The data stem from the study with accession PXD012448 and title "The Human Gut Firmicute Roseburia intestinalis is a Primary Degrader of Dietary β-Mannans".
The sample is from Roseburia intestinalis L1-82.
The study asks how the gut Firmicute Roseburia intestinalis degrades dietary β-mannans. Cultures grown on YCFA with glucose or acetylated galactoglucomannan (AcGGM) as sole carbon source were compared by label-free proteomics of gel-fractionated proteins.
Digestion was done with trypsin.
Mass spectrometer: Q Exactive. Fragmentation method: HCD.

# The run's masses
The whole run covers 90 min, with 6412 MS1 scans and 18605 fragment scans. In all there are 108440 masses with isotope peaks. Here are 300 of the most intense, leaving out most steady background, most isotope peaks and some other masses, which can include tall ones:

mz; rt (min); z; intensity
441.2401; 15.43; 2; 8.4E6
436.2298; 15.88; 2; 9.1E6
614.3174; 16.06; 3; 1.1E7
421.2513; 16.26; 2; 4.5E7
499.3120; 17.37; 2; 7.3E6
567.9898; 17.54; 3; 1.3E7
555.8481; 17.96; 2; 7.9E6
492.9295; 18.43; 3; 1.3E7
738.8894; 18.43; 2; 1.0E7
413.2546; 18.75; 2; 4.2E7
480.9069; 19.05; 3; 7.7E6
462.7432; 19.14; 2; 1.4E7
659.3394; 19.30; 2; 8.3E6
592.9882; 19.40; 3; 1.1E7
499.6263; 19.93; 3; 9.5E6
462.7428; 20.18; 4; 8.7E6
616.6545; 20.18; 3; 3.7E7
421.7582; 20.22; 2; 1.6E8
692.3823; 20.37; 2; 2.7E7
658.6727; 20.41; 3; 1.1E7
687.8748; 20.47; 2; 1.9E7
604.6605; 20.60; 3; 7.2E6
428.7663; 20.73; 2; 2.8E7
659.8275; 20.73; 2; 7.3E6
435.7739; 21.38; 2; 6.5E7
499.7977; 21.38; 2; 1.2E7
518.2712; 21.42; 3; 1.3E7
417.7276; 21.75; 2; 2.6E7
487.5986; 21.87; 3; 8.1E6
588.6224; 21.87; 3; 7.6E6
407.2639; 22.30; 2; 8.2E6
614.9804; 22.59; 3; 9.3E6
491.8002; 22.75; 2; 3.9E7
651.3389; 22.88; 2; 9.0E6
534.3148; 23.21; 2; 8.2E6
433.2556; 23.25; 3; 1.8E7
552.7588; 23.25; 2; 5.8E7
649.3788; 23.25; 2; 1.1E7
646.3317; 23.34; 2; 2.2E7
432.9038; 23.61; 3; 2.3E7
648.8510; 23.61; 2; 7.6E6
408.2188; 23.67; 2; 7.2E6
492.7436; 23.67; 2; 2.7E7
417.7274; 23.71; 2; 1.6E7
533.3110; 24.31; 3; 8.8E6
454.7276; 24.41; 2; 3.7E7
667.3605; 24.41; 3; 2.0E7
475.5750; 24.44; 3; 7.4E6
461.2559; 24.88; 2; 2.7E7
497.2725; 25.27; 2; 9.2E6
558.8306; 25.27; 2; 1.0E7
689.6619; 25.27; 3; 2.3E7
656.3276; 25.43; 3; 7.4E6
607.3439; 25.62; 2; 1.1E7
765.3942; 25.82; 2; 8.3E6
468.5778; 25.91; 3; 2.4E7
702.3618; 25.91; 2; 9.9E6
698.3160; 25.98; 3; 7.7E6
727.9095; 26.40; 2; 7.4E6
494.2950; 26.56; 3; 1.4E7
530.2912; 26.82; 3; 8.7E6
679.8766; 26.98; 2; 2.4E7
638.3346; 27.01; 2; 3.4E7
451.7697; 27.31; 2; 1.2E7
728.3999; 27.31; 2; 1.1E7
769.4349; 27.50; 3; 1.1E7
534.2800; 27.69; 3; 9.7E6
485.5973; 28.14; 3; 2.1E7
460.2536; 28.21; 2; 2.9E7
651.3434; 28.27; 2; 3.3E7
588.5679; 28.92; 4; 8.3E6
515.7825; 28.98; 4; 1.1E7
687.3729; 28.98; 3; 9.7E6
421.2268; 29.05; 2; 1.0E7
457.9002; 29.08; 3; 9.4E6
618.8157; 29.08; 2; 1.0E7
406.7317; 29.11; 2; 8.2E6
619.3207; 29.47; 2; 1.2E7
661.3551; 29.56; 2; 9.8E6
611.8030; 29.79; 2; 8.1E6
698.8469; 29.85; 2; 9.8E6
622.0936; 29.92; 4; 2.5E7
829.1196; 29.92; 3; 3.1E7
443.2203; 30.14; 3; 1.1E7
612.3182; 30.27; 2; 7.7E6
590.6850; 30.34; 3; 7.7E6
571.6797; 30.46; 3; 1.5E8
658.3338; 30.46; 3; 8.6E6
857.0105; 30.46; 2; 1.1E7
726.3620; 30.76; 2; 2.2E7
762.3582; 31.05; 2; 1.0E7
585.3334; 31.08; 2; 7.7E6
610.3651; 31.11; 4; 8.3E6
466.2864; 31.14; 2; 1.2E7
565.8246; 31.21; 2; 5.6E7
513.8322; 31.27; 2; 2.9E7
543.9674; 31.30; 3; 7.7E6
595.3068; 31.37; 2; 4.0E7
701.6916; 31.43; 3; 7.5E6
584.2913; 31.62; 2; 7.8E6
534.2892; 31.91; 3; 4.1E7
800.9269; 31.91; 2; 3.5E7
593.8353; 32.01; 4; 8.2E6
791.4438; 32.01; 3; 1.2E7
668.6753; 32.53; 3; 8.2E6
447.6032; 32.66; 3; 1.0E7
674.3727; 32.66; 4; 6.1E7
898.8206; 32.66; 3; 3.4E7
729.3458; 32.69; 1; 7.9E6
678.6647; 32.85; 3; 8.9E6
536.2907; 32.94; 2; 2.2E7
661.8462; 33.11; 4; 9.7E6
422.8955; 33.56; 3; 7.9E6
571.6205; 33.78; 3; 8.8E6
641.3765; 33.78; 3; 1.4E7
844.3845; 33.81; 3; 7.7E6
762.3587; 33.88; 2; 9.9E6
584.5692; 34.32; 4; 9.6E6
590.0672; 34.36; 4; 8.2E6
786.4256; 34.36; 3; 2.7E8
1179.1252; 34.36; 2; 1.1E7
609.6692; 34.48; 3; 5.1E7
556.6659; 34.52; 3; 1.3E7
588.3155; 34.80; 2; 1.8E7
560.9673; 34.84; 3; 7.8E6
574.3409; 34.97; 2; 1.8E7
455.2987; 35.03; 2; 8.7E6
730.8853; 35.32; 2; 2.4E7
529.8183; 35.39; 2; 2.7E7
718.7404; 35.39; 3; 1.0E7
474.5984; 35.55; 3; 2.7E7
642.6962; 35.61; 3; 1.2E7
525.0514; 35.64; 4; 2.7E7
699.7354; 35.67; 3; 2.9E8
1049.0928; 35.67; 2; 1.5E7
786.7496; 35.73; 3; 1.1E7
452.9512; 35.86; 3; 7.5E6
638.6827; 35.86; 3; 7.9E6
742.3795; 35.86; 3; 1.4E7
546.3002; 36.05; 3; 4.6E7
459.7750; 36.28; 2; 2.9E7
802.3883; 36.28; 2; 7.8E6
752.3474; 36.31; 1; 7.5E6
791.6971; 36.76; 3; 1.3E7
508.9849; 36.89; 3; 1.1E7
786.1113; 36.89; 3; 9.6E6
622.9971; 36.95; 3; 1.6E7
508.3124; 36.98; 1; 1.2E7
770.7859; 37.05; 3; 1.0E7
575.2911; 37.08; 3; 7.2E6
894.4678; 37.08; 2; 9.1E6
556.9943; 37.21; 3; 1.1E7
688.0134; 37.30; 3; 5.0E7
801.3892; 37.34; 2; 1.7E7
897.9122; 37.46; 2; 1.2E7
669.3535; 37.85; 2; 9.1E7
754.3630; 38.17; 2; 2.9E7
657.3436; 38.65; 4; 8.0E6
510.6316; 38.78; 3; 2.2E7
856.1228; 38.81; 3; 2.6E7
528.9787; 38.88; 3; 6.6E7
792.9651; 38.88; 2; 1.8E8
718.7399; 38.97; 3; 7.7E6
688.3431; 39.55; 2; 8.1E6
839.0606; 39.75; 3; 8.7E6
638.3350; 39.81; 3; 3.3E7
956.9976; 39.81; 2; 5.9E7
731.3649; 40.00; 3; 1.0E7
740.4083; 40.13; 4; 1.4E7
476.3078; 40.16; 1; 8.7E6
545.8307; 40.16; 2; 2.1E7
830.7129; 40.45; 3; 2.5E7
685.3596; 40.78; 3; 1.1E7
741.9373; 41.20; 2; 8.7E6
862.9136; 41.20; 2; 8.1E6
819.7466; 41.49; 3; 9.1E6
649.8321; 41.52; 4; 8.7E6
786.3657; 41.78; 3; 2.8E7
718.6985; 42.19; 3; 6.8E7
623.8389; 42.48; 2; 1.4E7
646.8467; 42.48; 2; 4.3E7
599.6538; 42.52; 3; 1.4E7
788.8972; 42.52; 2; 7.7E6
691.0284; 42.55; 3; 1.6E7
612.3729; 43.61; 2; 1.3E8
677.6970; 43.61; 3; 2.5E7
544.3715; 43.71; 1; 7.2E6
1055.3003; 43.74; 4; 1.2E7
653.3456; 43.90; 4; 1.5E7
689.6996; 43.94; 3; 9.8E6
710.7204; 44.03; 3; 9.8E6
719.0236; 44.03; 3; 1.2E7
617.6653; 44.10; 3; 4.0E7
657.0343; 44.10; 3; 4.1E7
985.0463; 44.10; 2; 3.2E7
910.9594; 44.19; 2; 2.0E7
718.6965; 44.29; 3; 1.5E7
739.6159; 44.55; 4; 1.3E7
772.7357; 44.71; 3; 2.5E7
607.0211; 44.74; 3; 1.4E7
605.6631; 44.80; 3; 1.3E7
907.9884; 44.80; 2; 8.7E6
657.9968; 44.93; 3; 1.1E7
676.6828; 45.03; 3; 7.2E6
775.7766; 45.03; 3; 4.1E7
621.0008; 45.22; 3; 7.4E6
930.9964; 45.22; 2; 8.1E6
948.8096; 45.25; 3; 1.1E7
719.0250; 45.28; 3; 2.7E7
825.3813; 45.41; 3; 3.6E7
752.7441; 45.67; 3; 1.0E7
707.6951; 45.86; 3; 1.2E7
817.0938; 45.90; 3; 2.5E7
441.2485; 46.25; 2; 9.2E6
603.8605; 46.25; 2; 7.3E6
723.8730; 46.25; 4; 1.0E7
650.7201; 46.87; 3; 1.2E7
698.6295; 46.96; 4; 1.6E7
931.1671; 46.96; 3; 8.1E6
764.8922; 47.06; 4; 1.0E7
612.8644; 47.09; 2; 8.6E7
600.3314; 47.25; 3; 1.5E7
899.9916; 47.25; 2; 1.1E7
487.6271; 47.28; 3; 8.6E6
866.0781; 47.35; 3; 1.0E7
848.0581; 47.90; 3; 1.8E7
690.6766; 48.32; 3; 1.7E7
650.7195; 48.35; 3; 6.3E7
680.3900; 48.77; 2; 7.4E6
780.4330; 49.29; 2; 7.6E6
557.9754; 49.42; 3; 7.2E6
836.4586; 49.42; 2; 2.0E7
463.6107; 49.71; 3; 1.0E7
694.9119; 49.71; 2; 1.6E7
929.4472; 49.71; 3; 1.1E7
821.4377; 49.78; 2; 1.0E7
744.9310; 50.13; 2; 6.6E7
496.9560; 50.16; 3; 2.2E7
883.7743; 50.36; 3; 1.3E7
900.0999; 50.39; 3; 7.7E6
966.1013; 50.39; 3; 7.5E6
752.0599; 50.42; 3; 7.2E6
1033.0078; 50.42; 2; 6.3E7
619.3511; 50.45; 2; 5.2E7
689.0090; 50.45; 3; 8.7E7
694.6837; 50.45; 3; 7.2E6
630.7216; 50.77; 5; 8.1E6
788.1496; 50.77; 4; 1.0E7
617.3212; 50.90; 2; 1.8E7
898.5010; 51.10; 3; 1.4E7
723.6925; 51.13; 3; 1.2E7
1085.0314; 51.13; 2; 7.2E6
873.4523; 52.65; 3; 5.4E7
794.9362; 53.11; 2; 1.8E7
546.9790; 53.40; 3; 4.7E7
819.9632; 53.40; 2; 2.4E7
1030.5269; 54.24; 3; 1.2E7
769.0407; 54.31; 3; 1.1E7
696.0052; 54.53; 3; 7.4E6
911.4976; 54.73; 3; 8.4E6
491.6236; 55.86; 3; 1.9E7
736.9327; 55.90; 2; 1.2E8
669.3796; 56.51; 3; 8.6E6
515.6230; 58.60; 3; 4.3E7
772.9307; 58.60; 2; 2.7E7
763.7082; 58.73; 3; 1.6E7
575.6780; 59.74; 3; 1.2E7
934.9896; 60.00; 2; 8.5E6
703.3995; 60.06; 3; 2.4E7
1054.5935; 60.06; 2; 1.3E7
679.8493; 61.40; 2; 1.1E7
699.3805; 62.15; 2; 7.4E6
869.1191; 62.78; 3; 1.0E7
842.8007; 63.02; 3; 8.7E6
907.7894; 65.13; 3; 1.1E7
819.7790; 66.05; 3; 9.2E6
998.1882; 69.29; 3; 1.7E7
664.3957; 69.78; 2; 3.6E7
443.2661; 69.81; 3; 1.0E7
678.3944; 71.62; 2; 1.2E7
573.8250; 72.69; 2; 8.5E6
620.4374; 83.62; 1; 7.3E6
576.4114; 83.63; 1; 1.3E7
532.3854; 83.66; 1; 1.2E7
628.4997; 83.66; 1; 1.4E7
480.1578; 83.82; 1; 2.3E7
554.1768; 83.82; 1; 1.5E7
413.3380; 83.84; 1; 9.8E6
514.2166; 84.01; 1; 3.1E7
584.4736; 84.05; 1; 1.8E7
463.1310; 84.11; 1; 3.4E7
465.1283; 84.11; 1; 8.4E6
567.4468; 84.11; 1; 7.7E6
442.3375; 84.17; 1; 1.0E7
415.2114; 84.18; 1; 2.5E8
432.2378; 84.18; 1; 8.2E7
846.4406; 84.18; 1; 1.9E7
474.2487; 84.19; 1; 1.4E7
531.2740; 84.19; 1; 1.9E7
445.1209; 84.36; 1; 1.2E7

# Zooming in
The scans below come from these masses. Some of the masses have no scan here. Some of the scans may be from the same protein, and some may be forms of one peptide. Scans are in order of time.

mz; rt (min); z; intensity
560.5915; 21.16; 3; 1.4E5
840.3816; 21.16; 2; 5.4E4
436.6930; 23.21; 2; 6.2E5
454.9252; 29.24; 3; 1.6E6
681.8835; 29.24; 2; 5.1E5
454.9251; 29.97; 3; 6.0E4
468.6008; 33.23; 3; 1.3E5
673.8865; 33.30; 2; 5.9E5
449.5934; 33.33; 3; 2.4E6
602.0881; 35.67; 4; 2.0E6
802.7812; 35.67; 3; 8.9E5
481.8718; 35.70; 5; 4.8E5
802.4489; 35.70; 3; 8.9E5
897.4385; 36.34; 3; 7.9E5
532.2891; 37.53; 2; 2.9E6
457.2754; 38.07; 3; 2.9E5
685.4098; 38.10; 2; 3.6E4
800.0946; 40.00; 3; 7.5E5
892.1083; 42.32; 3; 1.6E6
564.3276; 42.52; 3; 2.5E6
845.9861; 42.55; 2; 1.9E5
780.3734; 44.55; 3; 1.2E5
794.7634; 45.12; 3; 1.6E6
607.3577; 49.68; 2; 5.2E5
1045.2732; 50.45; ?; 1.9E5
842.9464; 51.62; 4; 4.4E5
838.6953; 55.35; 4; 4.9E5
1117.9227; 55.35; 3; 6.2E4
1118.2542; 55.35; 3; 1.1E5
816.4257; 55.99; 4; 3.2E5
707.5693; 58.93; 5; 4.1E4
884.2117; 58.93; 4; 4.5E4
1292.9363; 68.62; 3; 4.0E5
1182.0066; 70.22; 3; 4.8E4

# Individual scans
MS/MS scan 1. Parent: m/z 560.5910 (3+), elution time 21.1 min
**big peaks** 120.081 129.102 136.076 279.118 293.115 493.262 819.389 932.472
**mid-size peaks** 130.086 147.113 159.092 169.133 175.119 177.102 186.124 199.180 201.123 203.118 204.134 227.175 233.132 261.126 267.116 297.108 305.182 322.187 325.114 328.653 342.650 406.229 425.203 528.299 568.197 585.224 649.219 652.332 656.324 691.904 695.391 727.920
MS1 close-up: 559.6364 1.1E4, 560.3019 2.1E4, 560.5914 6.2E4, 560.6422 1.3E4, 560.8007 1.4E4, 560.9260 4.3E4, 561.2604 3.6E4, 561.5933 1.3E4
Candidate: M[+15.9949]FGC[+57.0215]HVIYYSTTGK
Reliability: confident, 98%
Annotated peaks: {"imm F": 120.081, "y1-18": 129.102, "y1-17": 130.086, "imm Y": 136.076, "y1": 147.113, "y2-18": 186.124, "y2": 204.134, "a2": 267.116, "y3": 305.182, "b5^2": 325.114, "y4": 406.229, "y5": 493.262, "b5-64": 585.224, "b5": 649.219, "y6": 656.324, "y7": 819.389, "y8": 932.472}

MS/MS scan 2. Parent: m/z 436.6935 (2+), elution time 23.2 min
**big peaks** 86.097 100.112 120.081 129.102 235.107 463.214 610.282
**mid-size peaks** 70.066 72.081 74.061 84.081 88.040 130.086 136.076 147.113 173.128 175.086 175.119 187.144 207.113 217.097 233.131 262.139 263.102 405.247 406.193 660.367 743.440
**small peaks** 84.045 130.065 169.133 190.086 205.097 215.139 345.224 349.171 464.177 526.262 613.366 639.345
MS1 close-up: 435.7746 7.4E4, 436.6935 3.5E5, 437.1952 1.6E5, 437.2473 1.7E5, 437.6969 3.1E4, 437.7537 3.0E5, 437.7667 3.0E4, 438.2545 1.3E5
Candidate: DFFGGSDK
Reliability: confident, 99%
Annotated peaks: {"imm K-17": 84.081, "a1": 88.040, "imm F": 120.081, "y1-18": 129.102, "y1-17": 130.086, "y1": 147.113, "int. FG": 205.097, "a2": 235.107, "y2": 262.139, "b2": 263.102, "y3": 349.171, "y4": 406.193, "y5": 463.214, "y6": 610.282}

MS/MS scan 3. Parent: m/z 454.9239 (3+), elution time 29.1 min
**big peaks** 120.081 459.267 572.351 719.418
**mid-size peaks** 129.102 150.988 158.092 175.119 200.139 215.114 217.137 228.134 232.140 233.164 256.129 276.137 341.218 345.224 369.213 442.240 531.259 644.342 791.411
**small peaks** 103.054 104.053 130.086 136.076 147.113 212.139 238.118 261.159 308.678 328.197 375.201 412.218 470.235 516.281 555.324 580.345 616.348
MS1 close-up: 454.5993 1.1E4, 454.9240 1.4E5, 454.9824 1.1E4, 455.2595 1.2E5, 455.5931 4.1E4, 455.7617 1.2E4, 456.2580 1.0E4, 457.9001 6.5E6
Candidate: M[+15.9949]KPSAIFLNLGR
Reliability: confident, 98%
Annotated peaks: {"imm M": 104.053, "imm F": 120.081, "y1-17": 158.092, "y1": 175.119, "int. LN-28": 200.139, "b2-64": 212.139, "y2-17": 215.114, "int. LN": 228.134, "y2": 232.140, "int. IF-28": 233.164, "int. PSA-18": 238.118, "int. PSA": 256.129, "int. IF": 261.159, "b2": 276.137, "y3-17": 328.197, "int. LNL": 341.218, "y3": 345.224, "int. PSAI": 369.213, "int. FLN": 375.201, "y4-17": 442.240, "y4": 459.267, "int. PSAIF": 516.281, "b5": 531.259, "y5-17": 555.324, "y5": 572.351, "b6-64": 580.345, "a6": 616.348, "b6": 644.342, "y6": 719.418, "b7": 791.411}

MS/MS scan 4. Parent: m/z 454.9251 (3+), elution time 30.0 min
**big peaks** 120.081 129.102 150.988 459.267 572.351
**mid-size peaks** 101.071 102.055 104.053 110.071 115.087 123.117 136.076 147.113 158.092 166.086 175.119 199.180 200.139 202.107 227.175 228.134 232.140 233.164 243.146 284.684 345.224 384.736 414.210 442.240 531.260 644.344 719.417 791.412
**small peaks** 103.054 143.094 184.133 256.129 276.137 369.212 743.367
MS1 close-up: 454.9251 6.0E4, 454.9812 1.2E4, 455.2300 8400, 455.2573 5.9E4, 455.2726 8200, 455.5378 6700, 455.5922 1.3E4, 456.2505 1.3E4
The same precursor as scan 3. Recurring here: that scan's b6, b7, y1, y2, y3, y4, y5 and y6.
Candidate: M[+15.9949]KPSAIFLNLGR
Reliability: confident, 99%
Annotated peaks: {"imm M": 104.053, "imm F": 120.081, "y1-17": 158.092, "y1": 175.119, "int. LN-28": 200.139, "int. LN": 228.134, "y2": 232.140, "int. PSA": 256.129, "b2": 276.137, "y3": 345.224, "int. PSAI": 369.212, "y4-17": 442.240, "y4": 459.267, "b5": 531.260, "y5": 572.351, "b6": 644.344, "y6": 719.417, "b7": 791.412}

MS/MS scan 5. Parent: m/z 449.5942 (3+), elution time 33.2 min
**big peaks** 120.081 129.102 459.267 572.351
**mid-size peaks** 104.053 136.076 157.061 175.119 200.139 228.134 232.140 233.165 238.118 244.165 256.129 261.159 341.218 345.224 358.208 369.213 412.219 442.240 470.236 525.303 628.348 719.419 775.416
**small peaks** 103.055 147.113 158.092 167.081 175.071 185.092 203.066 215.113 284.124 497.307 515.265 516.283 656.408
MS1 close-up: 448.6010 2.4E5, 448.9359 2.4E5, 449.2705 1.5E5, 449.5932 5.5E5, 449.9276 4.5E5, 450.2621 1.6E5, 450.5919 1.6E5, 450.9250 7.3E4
Against scan 3, this peptide measures about 15.99 Da lighter. Recurring here: scan 3's y1, y2, y3, y4, y5 and y6. Shifted by that mass: scan 3's b5 to 515.265, b6 to 628.348, b7 to 775.416.
Candidate: MKPSAIFLNLGR
Reliability: confident, 98%
Annotated peaks: {"imm M": 104.053, "imm F": 120.081, "y1-17": 158.092, "int. PS-18": 167.081, "y1": 175.119, "int. PS": 185.092, "int. LN-28": 200.139, "y2-17": 215.113, "int. LN": 228.134, "y2": 232.140, "int. IF-28": 233.165, "int. PSA-18": 238.118, "int. PSA": 256.129, "int. IF": 261.159, "int. LNL": 341.218, "y3": 345.224, "int. PSAI": 369.213, "y4-17": 442.240, "y4": 459.267, "b5": 515.265, "int. PSAIF": 516.283, "y5": 572.351, "b6": 628.348, "y6": 719.419, "b7": 775.416}

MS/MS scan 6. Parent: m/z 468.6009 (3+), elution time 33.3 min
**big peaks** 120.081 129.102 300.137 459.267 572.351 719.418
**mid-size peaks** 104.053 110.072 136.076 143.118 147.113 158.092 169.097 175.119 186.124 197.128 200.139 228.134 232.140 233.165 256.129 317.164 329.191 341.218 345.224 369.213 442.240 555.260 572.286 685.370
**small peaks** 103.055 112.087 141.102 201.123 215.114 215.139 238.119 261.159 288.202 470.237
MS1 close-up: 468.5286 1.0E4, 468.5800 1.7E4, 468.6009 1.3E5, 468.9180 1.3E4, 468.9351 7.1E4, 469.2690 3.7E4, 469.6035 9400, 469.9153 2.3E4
Candidate: [+57.0215]-MKPSAIFLNLGR
Reliability: tentative, 45%
Next best: MK[+57.0215]PSAIFLNLGR (doubtful, 30%)
Annotated peaks under the best match: {"imm M": 104.053, "imm R-17": 112.087, "imm F": 120.081, "y1-17": 158.092, "y1": 175.119, "int. LN-28": 200.139, "y2-17": 215.114, "int. LN": 228.134, "y2": 232.140, "int. IF-28": 233.165, "int. PSA-18": 238.119, "int. PSA": 256.129, "int. IF": 261.159, "b2-17": 300.137, "b2": 317.164, "int. LNL": 341.218, "y3": 345.224, "int. PSAI": 369.213, "y4-17": 442.240, "y4": 459.267, "b5-17": 555.260, "b5": 572.286, "y5": 572.351, "b6": 685.370, "y6": 719.418}

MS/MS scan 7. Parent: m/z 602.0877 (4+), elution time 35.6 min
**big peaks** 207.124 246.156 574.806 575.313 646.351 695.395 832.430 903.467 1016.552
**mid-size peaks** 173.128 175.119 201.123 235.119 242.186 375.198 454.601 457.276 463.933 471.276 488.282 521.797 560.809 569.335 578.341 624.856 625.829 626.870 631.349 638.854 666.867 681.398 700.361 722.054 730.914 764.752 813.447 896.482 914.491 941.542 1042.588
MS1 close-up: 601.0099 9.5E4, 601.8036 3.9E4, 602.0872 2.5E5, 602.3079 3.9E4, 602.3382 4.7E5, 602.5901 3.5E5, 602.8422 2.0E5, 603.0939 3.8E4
Candidate: IKDSDRLIITPHIAWASLEAR
Reliability: fairly confident, 95%
Annotated peaks: {"int. SL-28": 173.128, "y1": 175.119, "int. SL": 201.123, "int. PH-28": 207.124, "int. PH": 235.119, "b2": 242.186, "y2": 246.156, "y3": 375.198, "b12^3": 463.933, "b8^2": 471.276, "y4": 488.282, "b10-18^2": 569.335, "y5": 575.313, "b10^2": 578.341, "y11^2": 625.829, "b11^2": 626.870, "y6": 646.351, "b12^2": 695.395, "y19^3": 722.054, "y20^3": 764.752, "y7": 832.430, "y8": 903.467, "b8": 941.542, "y9": 1016.552}

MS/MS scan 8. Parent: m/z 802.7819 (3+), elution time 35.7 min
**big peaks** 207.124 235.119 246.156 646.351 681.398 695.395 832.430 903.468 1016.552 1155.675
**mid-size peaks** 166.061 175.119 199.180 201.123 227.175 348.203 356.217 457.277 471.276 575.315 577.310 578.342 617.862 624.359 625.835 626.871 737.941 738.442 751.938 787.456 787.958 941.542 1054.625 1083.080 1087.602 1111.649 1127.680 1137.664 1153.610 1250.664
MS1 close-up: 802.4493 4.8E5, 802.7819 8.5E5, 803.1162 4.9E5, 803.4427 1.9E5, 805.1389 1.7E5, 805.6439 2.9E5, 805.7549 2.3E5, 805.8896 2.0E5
Candidate: IKDSDRLIITPHIAWASLEAR picked at isotope +1
Reliability: confident, 99%
Annotated peaks: {"y1": 175.119, "int. LI-28": 199.180, "int. SL": 201.123, "int. PH-28": 207.124, "int. LI": 227.175, "int. PH": 235.119, "y2": 246.156, "int. PHI": 348.203, "b8^2": 471.276, "y5": 575.315, "y10^2": 577.310, "b10^2": 578.342, "b11-18^2": 617.862, "y11^2": 625.835, "b11^2": 626.871, "y6": 646.351, "b12^2": 695.395, "b13^2": 751.938, "b14^2": 787.456, "b14^2 isotope": 787.958, "y7": 832.430, "y8": 903.468, "b8": 941.542, "y9": 1016.552, "b9": 1054.625, "a10": 1127.680, "b10-18": 1137.664, "y10": 1153.610, "b10": 1155.675, "y11": 1250.664}

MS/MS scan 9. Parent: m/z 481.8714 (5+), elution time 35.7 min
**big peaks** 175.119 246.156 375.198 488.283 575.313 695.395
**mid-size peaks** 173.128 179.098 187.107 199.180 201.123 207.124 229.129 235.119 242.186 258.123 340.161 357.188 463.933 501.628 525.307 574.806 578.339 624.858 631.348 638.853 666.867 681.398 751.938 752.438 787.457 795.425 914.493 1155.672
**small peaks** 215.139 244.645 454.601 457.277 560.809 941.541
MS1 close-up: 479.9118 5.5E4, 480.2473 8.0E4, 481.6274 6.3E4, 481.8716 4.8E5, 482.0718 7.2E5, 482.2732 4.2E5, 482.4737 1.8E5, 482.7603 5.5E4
The same neutral mass as scan 7, at another charge and at about the same time. The peaks in common include scan 7's b10^2, b12^2, b12^3, y1, y2, y3, y4 and y5.
Candidate: IKDSDRLIITPHIAWASLEAR
Reliability: confident, 99%
Annotated peaks: {"int. SL-28": 173.128, "y1": 175.119, "y3-18^2": 179.098, "int. SL": 201.123, "int. PH-28": 207.124, "int. IT": 215.139, "y2-17": 229.129, "int. PH": 235.119, "b2": 242.186, "y4^2": 244.645, "y2": 246.156, "int. AW": 258.123, "y3-18": 357.188, "y3": 375.198, "b12^3": 463.933, "y4": 488.283, "b13^3": 501.628, "b14^3": 525.307, "y5": 575.313, "b10^2": 578.339, "b12^2": 695.395, "b13^2": 751.938, "b13^2 isotope": 752.438, "b14^2": 787.457, "b8": 941.541, "b10": 1155.672}

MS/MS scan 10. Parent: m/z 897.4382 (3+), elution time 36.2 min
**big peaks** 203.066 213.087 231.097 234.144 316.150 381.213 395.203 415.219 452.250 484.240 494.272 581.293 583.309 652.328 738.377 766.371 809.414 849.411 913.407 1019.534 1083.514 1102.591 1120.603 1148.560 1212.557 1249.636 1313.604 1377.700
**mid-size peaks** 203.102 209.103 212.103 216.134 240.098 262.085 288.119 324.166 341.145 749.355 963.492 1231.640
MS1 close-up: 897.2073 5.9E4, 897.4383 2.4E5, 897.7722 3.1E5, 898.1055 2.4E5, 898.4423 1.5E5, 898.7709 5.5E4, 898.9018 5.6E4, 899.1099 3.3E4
Candidate: SDIVSVHAPLTEQTEGLM[+15.9949]NAEAFSK
Reliability: confident, 99%
Annotated peaks: {"b2": 203.066, "int. TE-28": 203.102, "int. HA": 209.103, "int. TE-18": 213.087, "y2-18": 216.134, "int. TE": 231.097, "y2": 234.144, "int. M[+15.9949]N": 262.085, "int. TEG": 288.119, "b3": 316.150, "int. SVH": 324.166, "y3": 381.213, "int. SVHA": 395.203, "b4": 415.219, "y4": 452.250, "b5-18": 484.240, "y5": 581.293, "b6-18": 583.309, "y6": 652.328, "b7": 738.377, "y7": 766.371, "b8": 809.414, "y8-64": 849.411, "y8": 913.407, "y10": 1083.514, "b11-18": 1102.591, "b11": 1120.603, "y11-64": 1148.560, "y11": 1212.557, "b12-18": 1231.640, "b12": 1249.636, "y12": 1313.604, "b13": 1377.700}

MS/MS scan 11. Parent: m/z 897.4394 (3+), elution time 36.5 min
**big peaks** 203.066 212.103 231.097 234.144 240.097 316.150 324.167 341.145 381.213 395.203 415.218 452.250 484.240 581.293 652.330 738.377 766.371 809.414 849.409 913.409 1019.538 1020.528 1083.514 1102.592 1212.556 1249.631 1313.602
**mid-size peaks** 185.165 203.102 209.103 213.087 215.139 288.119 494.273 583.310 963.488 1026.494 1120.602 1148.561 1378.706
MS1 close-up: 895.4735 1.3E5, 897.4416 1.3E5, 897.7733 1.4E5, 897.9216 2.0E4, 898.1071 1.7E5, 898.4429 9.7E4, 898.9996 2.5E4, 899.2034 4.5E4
The same precursor as scan 10 and at about the same time. Recurring here: scan 10's y4, y5, y6, y7, y8, y10, y11 and y12.
Candidate: SDIVSVHAPLTEQTEGLM[+15.9949]NAEAFSK
Reliability: confident, 99%
Annotated peaks: {"b2": 203.066, "int. TE-28": 203.102, "int. HA": 209.103, "int. TE-18": 213.087, "int. LT": 215.139, "int. TE": 231.097, "y2": 234.144, "int. TEG": 288.119, "b3": 316.150, "int. SVH": 324.167, "y3": 381.213, "int. SVHA": 395.203, "b4": 415.218, "y4": 452.250, "b5-18": 484.240, "y5": 581.293, "b6-18": 583.310, "y6": 652.330, "b7": 738.377, "y7": 766.371, "b8": 809.414, "y8-64": 849.409, "y8": 913.409, "y9": 1026.494, "y10": 1083.514, "b11-18": 1102.592, "b11": 1120.602, "y11-64": 1148.561, "y11": 1212.556, "b12": 1249.631, "y12": 1313.602}

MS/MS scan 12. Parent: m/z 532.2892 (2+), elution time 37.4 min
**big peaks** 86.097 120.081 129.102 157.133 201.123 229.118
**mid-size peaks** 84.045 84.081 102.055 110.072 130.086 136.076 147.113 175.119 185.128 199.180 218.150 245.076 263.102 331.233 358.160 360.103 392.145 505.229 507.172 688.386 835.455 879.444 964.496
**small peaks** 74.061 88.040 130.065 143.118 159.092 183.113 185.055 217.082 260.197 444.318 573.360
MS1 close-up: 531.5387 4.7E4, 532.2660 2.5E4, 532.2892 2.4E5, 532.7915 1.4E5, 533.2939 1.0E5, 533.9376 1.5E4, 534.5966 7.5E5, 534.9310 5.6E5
Candidate: VEFDELLAK
Reliability: confident, 99%
Annotated peaks: {"imm E-18": 84.045, "imm K-17": 84.081, "imm L/I": 86.097, "imm D": 88.040, "imm E": 102.055, "imm F": 120.081, "y1-18": 129.102, "y1-17": 130.086, "y1": 147.113, "int. LA-28": 157.133, "int. LA": 185.128, "a2": 201.123, "int. DE-28": 217.082, "y2": 218.150, "b2": 229.118, "int. DE": 245.076, "int. FD": 263.102, "y3": 331.233, "int. DEL": 358.160, "int. EFD": 392.145, "y4": 444.318, "int. FDEL": 505.229, "y5": 573.360, "y6": 688.386, "y7": 835.455, "y8": 964.496}

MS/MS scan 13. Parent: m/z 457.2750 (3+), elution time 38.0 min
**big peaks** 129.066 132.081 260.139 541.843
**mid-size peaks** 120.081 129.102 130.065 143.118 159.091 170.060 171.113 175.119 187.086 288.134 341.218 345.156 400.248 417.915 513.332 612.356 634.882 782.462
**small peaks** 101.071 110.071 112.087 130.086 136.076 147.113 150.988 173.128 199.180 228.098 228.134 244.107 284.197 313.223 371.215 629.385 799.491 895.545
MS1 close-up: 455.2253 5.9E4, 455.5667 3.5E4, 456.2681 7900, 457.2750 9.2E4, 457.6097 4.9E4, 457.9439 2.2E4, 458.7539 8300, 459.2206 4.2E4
Candidate: TWGIIGLGAIGRR
Reliability: confident, 99%
Annotated peaks: {"int. GA-28": 101.071, "imm R-17": 112.087, "int. GA": 129.066, "int. GI-28": 143.118, "imm W": 159.091, "int. GI": 171.113, "y1": 175.119, "int. GLG": 228.134, "int. WG": 244.107, "a2": 260.139, "int. GII": 284.197, "b2": 288.134, "int. GIIG": 341.218, "b3": 345.156, "y3-17": 371.215, "y8^2": 400.248, "y10^2": 513.332, "y11^2": 541.843, "y6-17": 612.356, "y6": 629.385, "y12^2": 634.882, "y8-17": 782.462, "y8": 799.491, "y9-17": 895.545}

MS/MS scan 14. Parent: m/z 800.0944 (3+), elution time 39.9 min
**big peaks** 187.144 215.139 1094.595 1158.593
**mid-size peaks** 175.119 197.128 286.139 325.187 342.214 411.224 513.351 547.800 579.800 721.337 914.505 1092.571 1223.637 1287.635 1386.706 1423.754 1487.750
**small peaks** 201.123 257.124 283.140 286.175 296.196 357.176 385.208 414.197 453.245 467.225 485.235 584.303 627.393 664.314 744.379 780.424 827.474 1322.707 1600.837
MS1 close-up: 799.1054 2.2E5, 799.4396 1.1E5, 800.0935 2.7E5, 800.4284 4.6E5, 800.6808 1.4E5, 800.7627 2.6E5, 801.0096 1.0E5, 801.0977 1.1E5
Candidate: TIAGAGLDVLTVEPM[+15.9949]SAENPLKR
Reliability: confident, 99%
Annotated peaks: {"y1": 175.119, "a2": 187.144, "b2-18": 197.128, "int. TV": 201.123, "b2": 215.139, "int. AGAG": 257.124, "int. GLD": 286.139, "b3": 286.175, "b4-18": 325.187, "int. AGLD": 357.176, "int. GLDV": 385.208, "b6-18": 453.245, "y4": 513.351, "y10-64^2": 547.800, "y10^2": 579.800, "y5": 627.393, "y13^2": 744.379, "b9-18": 780.424, "y7": 827.474, "y8": 914.505, "y21^2": 1092.571, "y10-64": 1094.595, "y10": 1158.593, "y11-64": 1223.637, "y11": 1287.635, "y12-64": 1322.707, "y12": 1386.706, "y13-64": 1423.754, "y13": 1487.750, "y14": 1600.837}

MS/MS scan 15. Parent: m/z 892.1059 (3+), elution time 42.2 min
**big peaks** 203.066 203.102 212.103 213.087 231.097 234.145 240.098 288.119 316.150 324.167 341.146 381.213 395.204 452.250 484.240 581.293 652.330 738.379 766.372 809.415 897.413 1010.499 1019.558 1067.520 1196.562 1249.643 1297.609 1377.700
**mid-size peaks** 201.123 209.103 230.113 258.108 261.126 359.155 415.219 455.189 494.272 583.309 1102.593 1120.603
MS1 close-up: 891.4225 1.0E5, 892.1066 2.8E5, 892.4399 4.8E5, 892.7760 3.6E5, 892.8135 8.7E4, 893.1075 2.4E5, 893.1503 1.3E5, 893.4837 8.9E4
Compared with scan 10, this peptide measures about 16.00 Da lighter. Shared peaks include that scan's b12, b13, y2, y3, y4, y5, y6 and y7. Shifted by that mass: scan 10's y8 to 897.413, y10 to 1067.520, y11 to 1196.562, y12 to 1297.609.
Candidate: SDIVSVHAPLTEQTEGLMNAEAFSK
Reliability: confident, 99%
Annotated peaks: {"b2": 203.066, "int. TE-28": 203.102, "int. HA": 209.103, "int. QT-18": 212.103, "int. TE-18": 213.087, "int. QT": 230.113, "int. TE": 231.097, "y2": 234.145, "int. EQ-18": 240.098, "int. EQ": 258.108, "int. TEG": 288.119, "b3": 316.150, "int. SVH": 324.167, "int. TEQ-18": 341.146, "int. TEQ": 359.155, "y3": 381.213, "int. SVHA": 395.204, "b4": 415.219, "y4": 452.250, "b5-18": 484.240, "y5": 581.293, "b6-18": 583.309, "y6": 652.330, "b7": 738.379, "y7": 766.372, "b8": 809.415, "y8": 897.413, "y9": 1010.499, "b10": 1019.558, "y10": 1067.520, "b11-18": 1102.593, "b11": 1120.603, "y11": 1196.562, "b12": 1249.643, "y12": 1297.609, "b13": 1377.700}

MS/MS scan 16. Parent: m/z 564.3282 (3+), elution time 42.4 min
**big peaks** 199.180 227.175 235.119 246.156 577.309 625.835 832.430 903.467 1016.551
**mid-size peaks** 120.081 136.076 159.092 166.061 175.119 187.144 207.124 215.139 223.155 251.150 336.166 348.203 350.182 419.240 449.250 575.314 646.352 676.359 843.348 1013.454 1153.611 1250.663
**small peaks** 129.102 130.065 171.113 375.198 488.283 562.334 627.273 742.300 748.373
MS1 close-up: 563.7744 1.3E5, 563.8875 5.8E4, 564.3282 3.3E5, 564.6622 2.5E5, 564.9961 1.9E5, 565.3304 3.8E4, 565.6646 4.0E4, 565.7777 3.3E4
Against scan 9, the neutral mass is about 714.36 Da lighter. Recurring here: that scan's y1, y2, y3, y4 and y5.
Candidate: LIITPHIAWASLEAR
Reliability: confident, 99%
Annotated peaks: {"imm W": 159.092, "y1": 175.119, "int. IT-28": 187.144, "a2": 199.180, "int. PH-28": 207.124, "int. IT": 215.139, "int. HI-28": 223.155, "b2": 227.175, "int. PH": 235.119, "y2": 246.156, "int. HI": 251.150, "int. TPH": 336.166, "int. PHI": 348.203, "y3": 375.198, "int. PHIA": 419.240, "int. ITPH": 449.250, "y4": 488.283, "y5": 575.314, "y10^2": 577.309, "y11^2": 625.835, "y6": 646.352, "y12^2": 676.359, "y7": 832.430, "y8": 903.467, "y9": 1016.551, "y10": 1153.611, "y11": 1250.663}

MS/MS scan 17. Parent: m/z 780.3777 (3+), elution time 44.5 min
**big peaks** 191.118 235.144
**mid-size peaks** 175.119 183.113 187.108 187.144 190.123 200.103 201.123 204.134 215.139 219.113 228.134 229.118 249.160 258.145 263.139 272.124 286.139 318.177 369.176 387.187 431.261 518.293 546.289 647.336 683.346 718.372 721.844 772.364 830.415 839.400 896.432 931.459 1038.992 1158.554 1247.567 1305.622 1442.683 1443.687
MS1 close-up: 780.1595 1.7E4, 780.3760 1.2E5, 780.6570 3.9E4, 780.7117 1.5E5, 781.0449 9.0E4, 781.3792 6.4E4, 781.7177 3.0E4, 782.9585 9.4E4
Candidate: YVGDITFTHFDNVFHDLNGK
Reliability: confident, 99%
Annotated peaks: {"y2-17": 187.108, "int. IT-28": 187.144, "int. DI-28": 201.123, "y2": 204.134, "int. IT": 215.139, "int. LN": 228.134, "int. DI": 229.118, "a2": 235.144, "b2": 263.139, "int. VGD": 272.124, "int. GDI": 286.139, "y3": 318.177, "int. GDIT": 387.187, "y4": 431.261, "y5": 546.289, "y6": 683.346, "y12^2": 721.844, "y13^2": 772.364, "y7": 830.415, "y15^2": 896.432, "y18^2": 1038.992, "y10": 1158.554, "y11": 1305.622, "y12": 1442.683, "y12 isotope": 1443.687}

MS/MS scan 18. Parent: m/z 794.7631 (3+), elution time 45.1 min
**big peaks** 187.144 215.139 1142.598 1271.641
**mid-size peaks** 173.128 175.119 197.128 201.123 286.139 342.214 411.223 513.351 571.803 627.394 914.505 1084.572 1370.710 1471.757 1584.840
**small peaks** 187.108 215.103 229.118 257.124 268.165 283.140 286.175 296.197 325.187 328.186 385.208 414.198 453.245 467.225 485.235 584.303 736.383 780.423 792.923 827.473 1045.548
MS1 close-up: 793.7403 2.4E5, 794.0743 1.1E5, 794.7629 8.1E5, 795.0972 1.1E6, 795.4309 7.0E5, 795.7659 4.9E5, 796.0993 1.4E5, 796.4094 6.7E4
Compared with scan 14, this peptide measures about 15.99 Da lighter. Recurring here: that scan's b2, b3, y1, y4, y5, y7 and y8. Moved by the same mass, divided by the ion's charge: that scan's y10 to 1142.598, y10^2 to 571.803, y11 to 1271.641, y12 to 1370.710, y13 to 1471.757.
Candidate: TIAGAGLDVLTVEPMSAENPLKR
Reliability: confident, 99%
Annotated peaks: {"int. TV-28": 173.128, "y1": 175.119, "int. DV-28": 187.108, "a2": 187.144, "b2-18": 197.128, "int. TV": 201.123, "int. DV": 215.103, "b2": 215.139, "int. LD": 229.118, "int. AGAG": 257.124, "b3-18": 268.165, "int. GLD": 286.139, "b3": 286.175, "b4-18": 325.187, "int. LDV": 328.186, "int. GLDV": 385.208, "b6-18": 453.245, "y4": 513.351, "y10^2": 571.803, "y5": 627.394, "y13^2": 736.383, "b9-18": 780.423, "y14^2": 792.923, "y7": 827.473, "y8": 914.505, "y9": 1045.548, "y21^2": 1084.572, "y10": 1142.598, "y11": 1271.641, "y12": 1370.710, "y13": 1471.757, "y14": 1584.840}

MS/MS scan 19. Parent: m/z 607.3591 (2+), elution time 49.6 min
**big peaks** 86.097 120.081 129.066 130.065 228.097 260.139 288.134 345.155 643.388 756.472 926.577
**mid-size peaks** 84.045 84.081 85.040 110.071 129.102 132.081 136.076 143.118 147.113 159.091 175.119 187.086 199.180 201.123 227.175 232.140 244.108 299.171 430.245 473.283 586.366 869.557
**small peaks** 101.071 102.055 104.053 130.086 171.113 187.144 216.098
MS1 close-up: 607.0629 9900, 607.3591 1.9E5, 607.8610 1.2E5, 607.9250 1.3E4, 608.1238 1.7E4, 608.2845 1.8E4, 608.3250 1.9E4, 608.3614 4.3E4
Against scan 13, this peptide measures about 156.10 Da lighter. Recurring here: that scan's b2, b3 and y1. Shifted by that mass: scan 13's y6 to 473.283 (y5 here), y8 to 643.388 (y7 here).
Candidate: TWGIIGLGAIGR
Reliability: confident, 99%
Annotated peaks: {"imm L/I": 86.097, "int. GA-28": 101.071, "int. GA": 129.066, "int. GI-28": 143.118, "imm W": 159.091, "int. GI": 171.113, "y1": 175.119, "int. II-28": 199.180, "int. II": 227.175, "y2": 232.140, "int. WG": 244.108, "a2": 260.139, "b2": 288.134, "int. GLGA": 299.171, "b3": 345.155, "y5": 473.283, "y6": 586.366, "y7": 643.388, "y8": 756.472, "y9": 869.557, "y10": 926.577}

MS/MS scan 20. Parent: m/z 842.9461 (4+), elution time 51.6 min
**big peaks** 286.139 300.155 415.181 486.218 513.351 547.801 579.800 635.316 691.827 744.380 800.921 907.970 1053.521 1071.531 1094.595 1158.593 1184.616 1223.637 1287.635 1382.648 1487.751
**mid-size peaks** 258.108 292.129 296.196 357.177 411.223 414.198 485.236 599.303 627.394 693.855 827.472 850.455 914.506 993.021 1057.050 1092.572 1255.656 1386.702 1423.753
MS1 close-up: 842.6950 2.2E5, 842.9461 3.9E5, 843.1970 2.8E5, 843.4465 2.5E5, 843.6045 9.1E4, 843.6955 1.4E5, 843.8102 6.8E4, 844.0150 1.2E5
Candidate: DLADALENKTIAGAGLDVLTVEPM[+15.9949]SAENPLKR picked at isotope +1
Reliability: confident, 99%
Annotated peaks: {"int. ADA": 258.108, "int. GLD": 286.139, "b3": 300.155, "int. LEN": 357.177, "b4": 415.181, "b5": 486.218, "y4": 513.351, "y10-64^2": 547.801, "y10^2": 579.800, "b6": 599.303, "y5": 627.394, "y11-18^2": 635.316, "y12^2": 693.855, "y13^2": 744.380, "y14^2": 800.921, "y7": 827.472, "y15^2": 850.455, "y16^2": 907.970, "y8": 914.506, "y18^2": 993.021, "b10-18": 1053.521, "y20^2": 1057.050, "b10": 1071.531, "y21^2": 1092.572, "y10-64": 1094.595, "y10": 1158.593, "b11": 1184.616, "y11-64": 1223.637, "b12": 1255.656, "y11": 1287.635, "y12": 1386.702, "y13-64": 1423.753, "y13": 1487.751}

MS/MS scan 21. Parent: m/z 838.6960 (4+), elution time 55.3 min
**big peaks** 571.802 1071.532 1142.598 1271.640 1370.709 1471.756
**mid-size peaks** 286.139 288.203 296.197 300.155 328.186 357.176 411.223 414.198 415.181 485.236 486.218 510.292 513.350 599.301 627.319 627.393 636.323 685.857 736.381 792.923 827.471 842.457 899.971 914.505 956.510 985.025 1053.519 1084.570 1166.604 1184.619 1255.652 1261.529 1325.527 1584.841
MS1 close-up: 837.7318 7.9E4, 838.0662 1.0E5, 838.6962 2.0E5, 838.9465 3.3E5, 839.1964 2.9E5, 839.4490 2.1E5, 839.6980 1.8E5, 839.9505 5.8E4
Against scan 18, the neutral mass is about 969.49 Da heavier. Shared peaks include scan 18's y10^2, y11, y12, y13, y13^2, y14, y14^2 and y21^2. Moved by the same mass: scan 18's b2 to 1184.619 (b11 here), b3 to 1255.652 (b12 here).
Candidate: DLADALENKTIAGAGLDVLTVEPMSAENPLKR
Reliability: confident, 99%
Annotated peaks: {"int. GLD": 286.139, "b3": 300.155, "int. LDV": 328.186, "int. LEN": 357.176, "b4": 415.181, "b5": 486.218, "y4": 513.350, "y10^2": 571.802, "b6": 599.301, "y11-18^2": 627.319, "y5": 627.393, "y11^2": 636.323, "y12^2": 685.857, "y13^2": 736.381, "y14^2": 792.923, "y7": 827.471, "y15^2": 842.457, "y16^2": 899.971, "y8": 914.505, "y17^2": 956.510, "y18^2": 985.025, "b10-18": 1053.519, "b10": 1071.532, "y21^2": 1084.570, "y10": 1142.598, "b11-18": 1166.604, "b11": 1184.619, "b12": 1255.652, "y11": 1271.640, "y12": 1370.709, "y13": 1471.756, "y14": 1584.841}

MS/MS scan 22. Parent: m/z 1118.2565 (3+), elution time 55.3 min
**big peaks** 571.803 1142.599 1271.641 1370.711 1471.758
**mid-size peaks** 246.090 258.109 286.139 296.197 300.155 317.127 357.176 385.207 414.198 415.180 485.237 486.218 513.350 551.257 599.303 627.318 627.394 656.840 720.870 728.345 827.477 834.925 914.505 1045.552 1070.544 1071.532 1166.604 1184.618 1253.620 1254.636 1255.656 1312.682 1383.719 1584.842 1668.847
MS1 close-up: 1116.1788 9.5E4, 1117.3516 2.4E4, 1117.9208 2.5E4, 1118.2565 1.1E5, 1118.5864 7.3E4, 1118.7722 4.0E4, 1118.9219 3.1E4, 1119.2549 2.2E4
Candidate: DLADALENKTIAGAGLDVLTVEPMSAENPLKR picked at isotope +1
Reliability: confident, 99%
Annotated peaks: {"int. ADA": 258.109, "int. GLD": 286.139, "b3": 300.155, "int. LEN": 357.176, "int. GLDV": 385.207, "b4": 415.180, "b5": 486.218, "y4": 513.350, "y10^2": 571.803, "b6": 599.303, "y11-18^2": 627.318, "y5": 627.394, "b13^2": 656.840, "b15^2": 720.870, "b7": 728.345, "y7": 827.477, "b17^2": 834.925, "y8": 914.505, "y9": 1045.552, "b10": 1071.532, "y10": 1142.599, "b11-18": 1166.604, "b11": 1184.618, "y11-18": 1253.620, "b12": 1255.656, "y11": 1271.641, "b13": 1312.682, "y12": 1370.711, "b14": 1383.719, "y13": 1471.758, "y14": 1584.842, "b17": 1668.847}

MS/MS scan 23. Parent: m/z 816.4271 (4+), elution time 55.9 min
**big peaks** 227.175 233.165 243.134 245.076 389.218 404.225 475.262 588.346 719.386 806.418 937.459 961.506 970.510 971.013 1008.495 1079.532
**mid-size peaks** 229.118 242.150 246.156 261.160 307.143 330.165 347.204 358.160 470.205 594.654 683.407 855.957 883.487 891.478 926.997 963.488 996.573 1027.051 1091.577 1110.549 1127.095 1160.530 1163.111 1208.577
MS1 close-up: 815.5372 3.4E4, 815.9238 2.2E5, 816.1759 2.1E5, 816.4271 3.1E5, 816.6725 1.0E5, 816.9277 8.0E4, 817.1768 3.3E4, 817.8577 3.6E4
Candidate: no peptide assigned
Part of the spectrum fits: AKLQEIAELKM[+15.9949]PDLNAASLEAAMSMIAGTAR (4+, m/z 815.93): y2 246.156, y3 347.204, y4 404.225, y5 475.262, y6 588.346, b6 683.407, y7 719.386, y8 806.418, b8 883.487, y9 937.459, b9 996.573, y10 1008.495, y11 1079.532, y12 1208.577

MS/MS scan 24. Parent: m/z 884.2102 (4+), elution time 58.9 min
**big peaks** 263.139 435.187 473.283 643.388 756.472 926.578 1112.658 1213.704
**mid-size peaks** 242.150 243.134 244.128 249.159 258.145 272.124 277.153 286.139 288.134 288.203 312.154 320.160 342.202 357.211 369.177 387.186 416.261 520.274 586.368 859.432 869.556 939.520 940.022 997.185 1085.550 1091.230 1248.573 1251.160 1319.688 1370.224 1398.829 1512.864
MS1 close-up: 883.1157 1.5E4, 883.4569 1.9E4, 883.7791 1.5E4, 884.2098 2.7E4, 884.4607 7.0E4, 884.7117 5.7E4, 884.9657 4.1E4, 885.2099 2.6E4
Compared with scan 17, the neutral mass is about 1194.70 Da heavier. Shared peaks include that scan's b2. Shifted by that mass: that scan's y2 to 1398.829 (y14 here), y3 to 1512.864 (y15 here).
Candidate: YVGDITFTHFDNVFHDLNGKTWGIIGLGAIGR
Reliability: fairly confident, 90%
Annotated peaks: {"int. LGA": 242.150, "b2": 263.139, "int. VGD": 272.124, "int. GDI": 286.139, "int. TW": 288.134, "b3": 320.160, "int. GDIT": 387.186, "y4": 416.261, "b4": 435.187, "y5": 473.283, "y6": 586.368, "y7": 643.388, "y8": 756.472, "y9": 869.556, "y10": 926.578, "y18^2": 939.520, "y18^2 isotope": 940.022, "y30^3": 1091.230, "y11": 1112.658, "y12": 1213.704, "y14": 1398.829, "y15": 1512.864}

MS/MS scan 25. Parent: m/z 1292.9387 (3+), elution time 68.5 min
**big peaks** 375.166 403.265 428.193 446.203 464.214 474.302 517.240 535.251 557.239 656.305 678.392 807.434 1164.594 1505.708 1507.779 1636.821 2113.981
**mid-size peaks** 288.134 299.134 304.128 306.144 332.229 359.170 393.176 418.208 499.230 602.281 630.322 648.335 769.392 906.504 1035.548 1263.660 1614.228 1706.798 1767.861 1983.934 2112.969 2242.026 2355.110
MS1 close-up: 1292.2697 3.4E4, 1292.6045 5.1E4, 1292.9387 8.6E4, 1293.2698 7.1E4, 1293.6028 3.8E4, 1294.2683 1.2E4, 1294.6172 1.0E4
Candidate: no peptide assigned

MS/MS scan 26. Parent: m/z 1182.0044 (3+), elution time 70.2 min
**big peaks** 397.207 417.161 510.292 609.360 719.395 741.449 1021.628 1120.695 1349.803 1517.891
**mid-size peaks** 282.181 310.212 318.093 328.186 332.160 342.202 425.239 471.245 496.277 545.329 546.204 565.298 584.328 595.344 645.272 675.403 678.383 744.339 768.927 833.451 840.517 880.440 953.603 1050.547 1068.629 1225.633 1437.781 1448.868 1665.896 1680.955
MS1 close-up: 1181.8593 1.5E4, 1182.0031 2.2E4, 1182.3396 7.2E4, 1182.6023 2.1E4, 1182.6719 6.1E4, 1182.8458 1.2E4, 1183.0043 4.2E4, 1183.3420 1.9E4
Candidate: unassigned

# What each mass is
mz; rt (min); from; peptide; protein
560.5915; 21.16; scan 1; M[+15.9949]FGC[+57.0215]HVIYYSTTGK; 2-hydroxyacid dehydrogenase (A0AAQ2UFW5)
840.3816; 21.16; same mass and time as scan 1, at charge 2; M[+15.9949]FGC[+57.0215]HVIYYSTTGK; 2-hydroxyacid dehydrogenase (A0AAQ2UFW5)
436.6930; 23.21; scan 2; DFFGGSDK; 2-hydroxyacid dehydrogenase (A0AAQ2UFW5)
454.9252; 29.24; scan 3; M[+15.9949]KPSAIFLNLGR; 2-hydroxyacid dehydrogenase (A0AAQ2UFW5)
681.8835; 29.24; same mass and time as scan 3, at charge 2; M[+15.9949]KPSAIFLNLGR; 2-hydroxyacid dehydrogenase (A0AAQ2UFW5)
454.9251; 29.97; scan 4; M[+15.9949]KPSAIFLNLGR; 2-hydroxyacid dehydrogenase (A0AAQ2UFW5)
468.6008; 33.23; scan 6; [+57.0215]-MKPSAIFLNLGR (only a guess); 2-hydroxyacid dehydrogenase (A0AAQ2UFW5), if the peptide is right
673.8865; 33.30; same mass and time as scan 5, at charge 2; MKPSAIFLNLGR; 2-hydroxyacid dehydrogenase (A0AAQ2UFW5)
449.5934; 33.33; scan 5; MKPSAIFLNLGR; 2-hydroxyacid dehydrogenase (A0AAQ2UFW5)
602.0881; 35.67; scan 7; IKDSDRLIITPHIAWASLEAR; 2-hydroxyacid dehydrogenase (A0AAQ2UFW5)
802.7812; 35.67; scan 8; IKDSDRLIITPHIAWASLEAR picked at isotope +1; 2-hydroxyacid dehydrogenase (A0AAQ2UFW5)
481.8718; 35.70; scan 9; IKDSDRLIITPHIAWASLEAR; 2-hydroxyacid dehydrogenase (A0AAQ2UFW5)
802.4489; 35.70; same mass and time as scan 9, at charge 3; IKDSDRLIITPHIAWASLEAR; 2-hydroxyacid dehydrogenase (A0AAQ2UFW5)
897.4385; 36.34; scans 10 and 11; SDIVSVHAPLTEQTEGLM[+15.9949]NAEAFSK; 2-hydroxyacid dehydrogenase (A0AAQ2UFW5)
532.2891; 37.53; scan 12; VEFDELLAK; 2-hydroxyacid dehydrogenase (A0AAQ2UFW5)
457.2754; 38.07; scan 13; TWGIIGLGAIGRR; 2-hydroxyacid dehydrogenase (A0AAQ2UFW5)
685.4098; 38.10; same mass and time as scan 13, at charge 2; TWGIIGLGAIGRR; 2-hydroxyacid dehydrogenase (A0AAQ2UFW5)
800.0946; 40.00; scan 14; TIAGAGLDVLTVEPM[+15.9949]SAENPLKR; 2-hydroxyacid dehydrogenase (A0AAQ2UFW5)
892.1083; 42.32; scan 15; SDIVSVHAPLTEQTEGLMNAEAFSK; 2-hydroxyacid dehydrogenase (A0AAQ2UFW5)
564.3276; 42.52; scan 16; LIITPHIAWASLEAR; 2-hydroxyacid dehydrogenase (A0AAQ2UFW5)
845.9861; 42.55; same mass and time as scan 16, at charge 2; LIITPHIAWASLEAR; 2-hydroxyacid dehydrogenase (A0AAQ2UFW5)
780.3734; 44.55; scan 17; YVGDITFTHFDNVFHDLNGK; 2-hydroxyacid dehydrogenase (A0AAQ2UFW5)
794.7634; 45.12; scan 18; TIAGAGLDVLTVEPMSAENPLKR; 2-hydroxyacid dehydrogenase (A0AAQ2UFW5)
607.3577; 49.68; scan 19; TWGIIGLGAIGR; 2-hydroxyacid dehydrogenase (A0AAQ2UFW5)
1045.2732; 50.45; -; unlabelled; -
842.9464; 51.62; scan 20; DLADALENKTIAGAGLDVLTVEPM[+15.9949]SAENPLKR picked at isotope +1; 2-hydroxyacid dehydrogenase (A0AAQ2UFW5)
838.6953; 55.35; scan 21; DLADALENKTIAGAGLDVLTVEPMSAENPLKR; 2-hydroxyacid dehydrogenase (A0AAQ2UFW5)
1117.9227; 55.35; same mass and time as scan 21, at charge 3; DLADALENKTIAGAGLDVLTVEPMSAENPLKR; 2-hydroxyacid dehydrogenase (A0AAQ2UFW5)
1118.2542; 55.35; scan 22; DLADALENKTIAGAGLDVLTVEPMSAENPLKR picked at isotope +1; 2-hydroxyacid dehydrogenase (A0AAQ2UFW5)
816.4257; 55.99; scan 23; unlabelled; -
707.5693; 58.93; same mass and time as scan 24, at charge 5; YVGDITFTHFDNVFHDLNGKTWGIIGLGAIGR; 2-hydroxyacid dehydrogenase (A0AAQ2UFW5)
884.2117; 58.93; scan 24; YVGDITFTHFDNVFHDLNGKTWGIIGLGAIGR; 2-hydroxyacid dehydrogenase (A0AAQ2UFW5)
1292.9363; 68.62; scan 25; unlabelled; -
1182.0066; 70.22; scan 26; unlabelled; -

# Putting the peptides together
- Scans 1, 2, 3, 4, 5, 7, 8, 9, 10, 11, 12, 13, 14, 15, 16, 17, 18, 19, 20, 21, 22 and 24: 13 peptides of 2-hydroxyacid dehydrogenase (RIL182_03863, A0AAQ2UFW5). These scans cover residues 128-160, 167-180, 189-234, 242-294 and 307-314 of its 314 residues. Scan 6 may belong here too.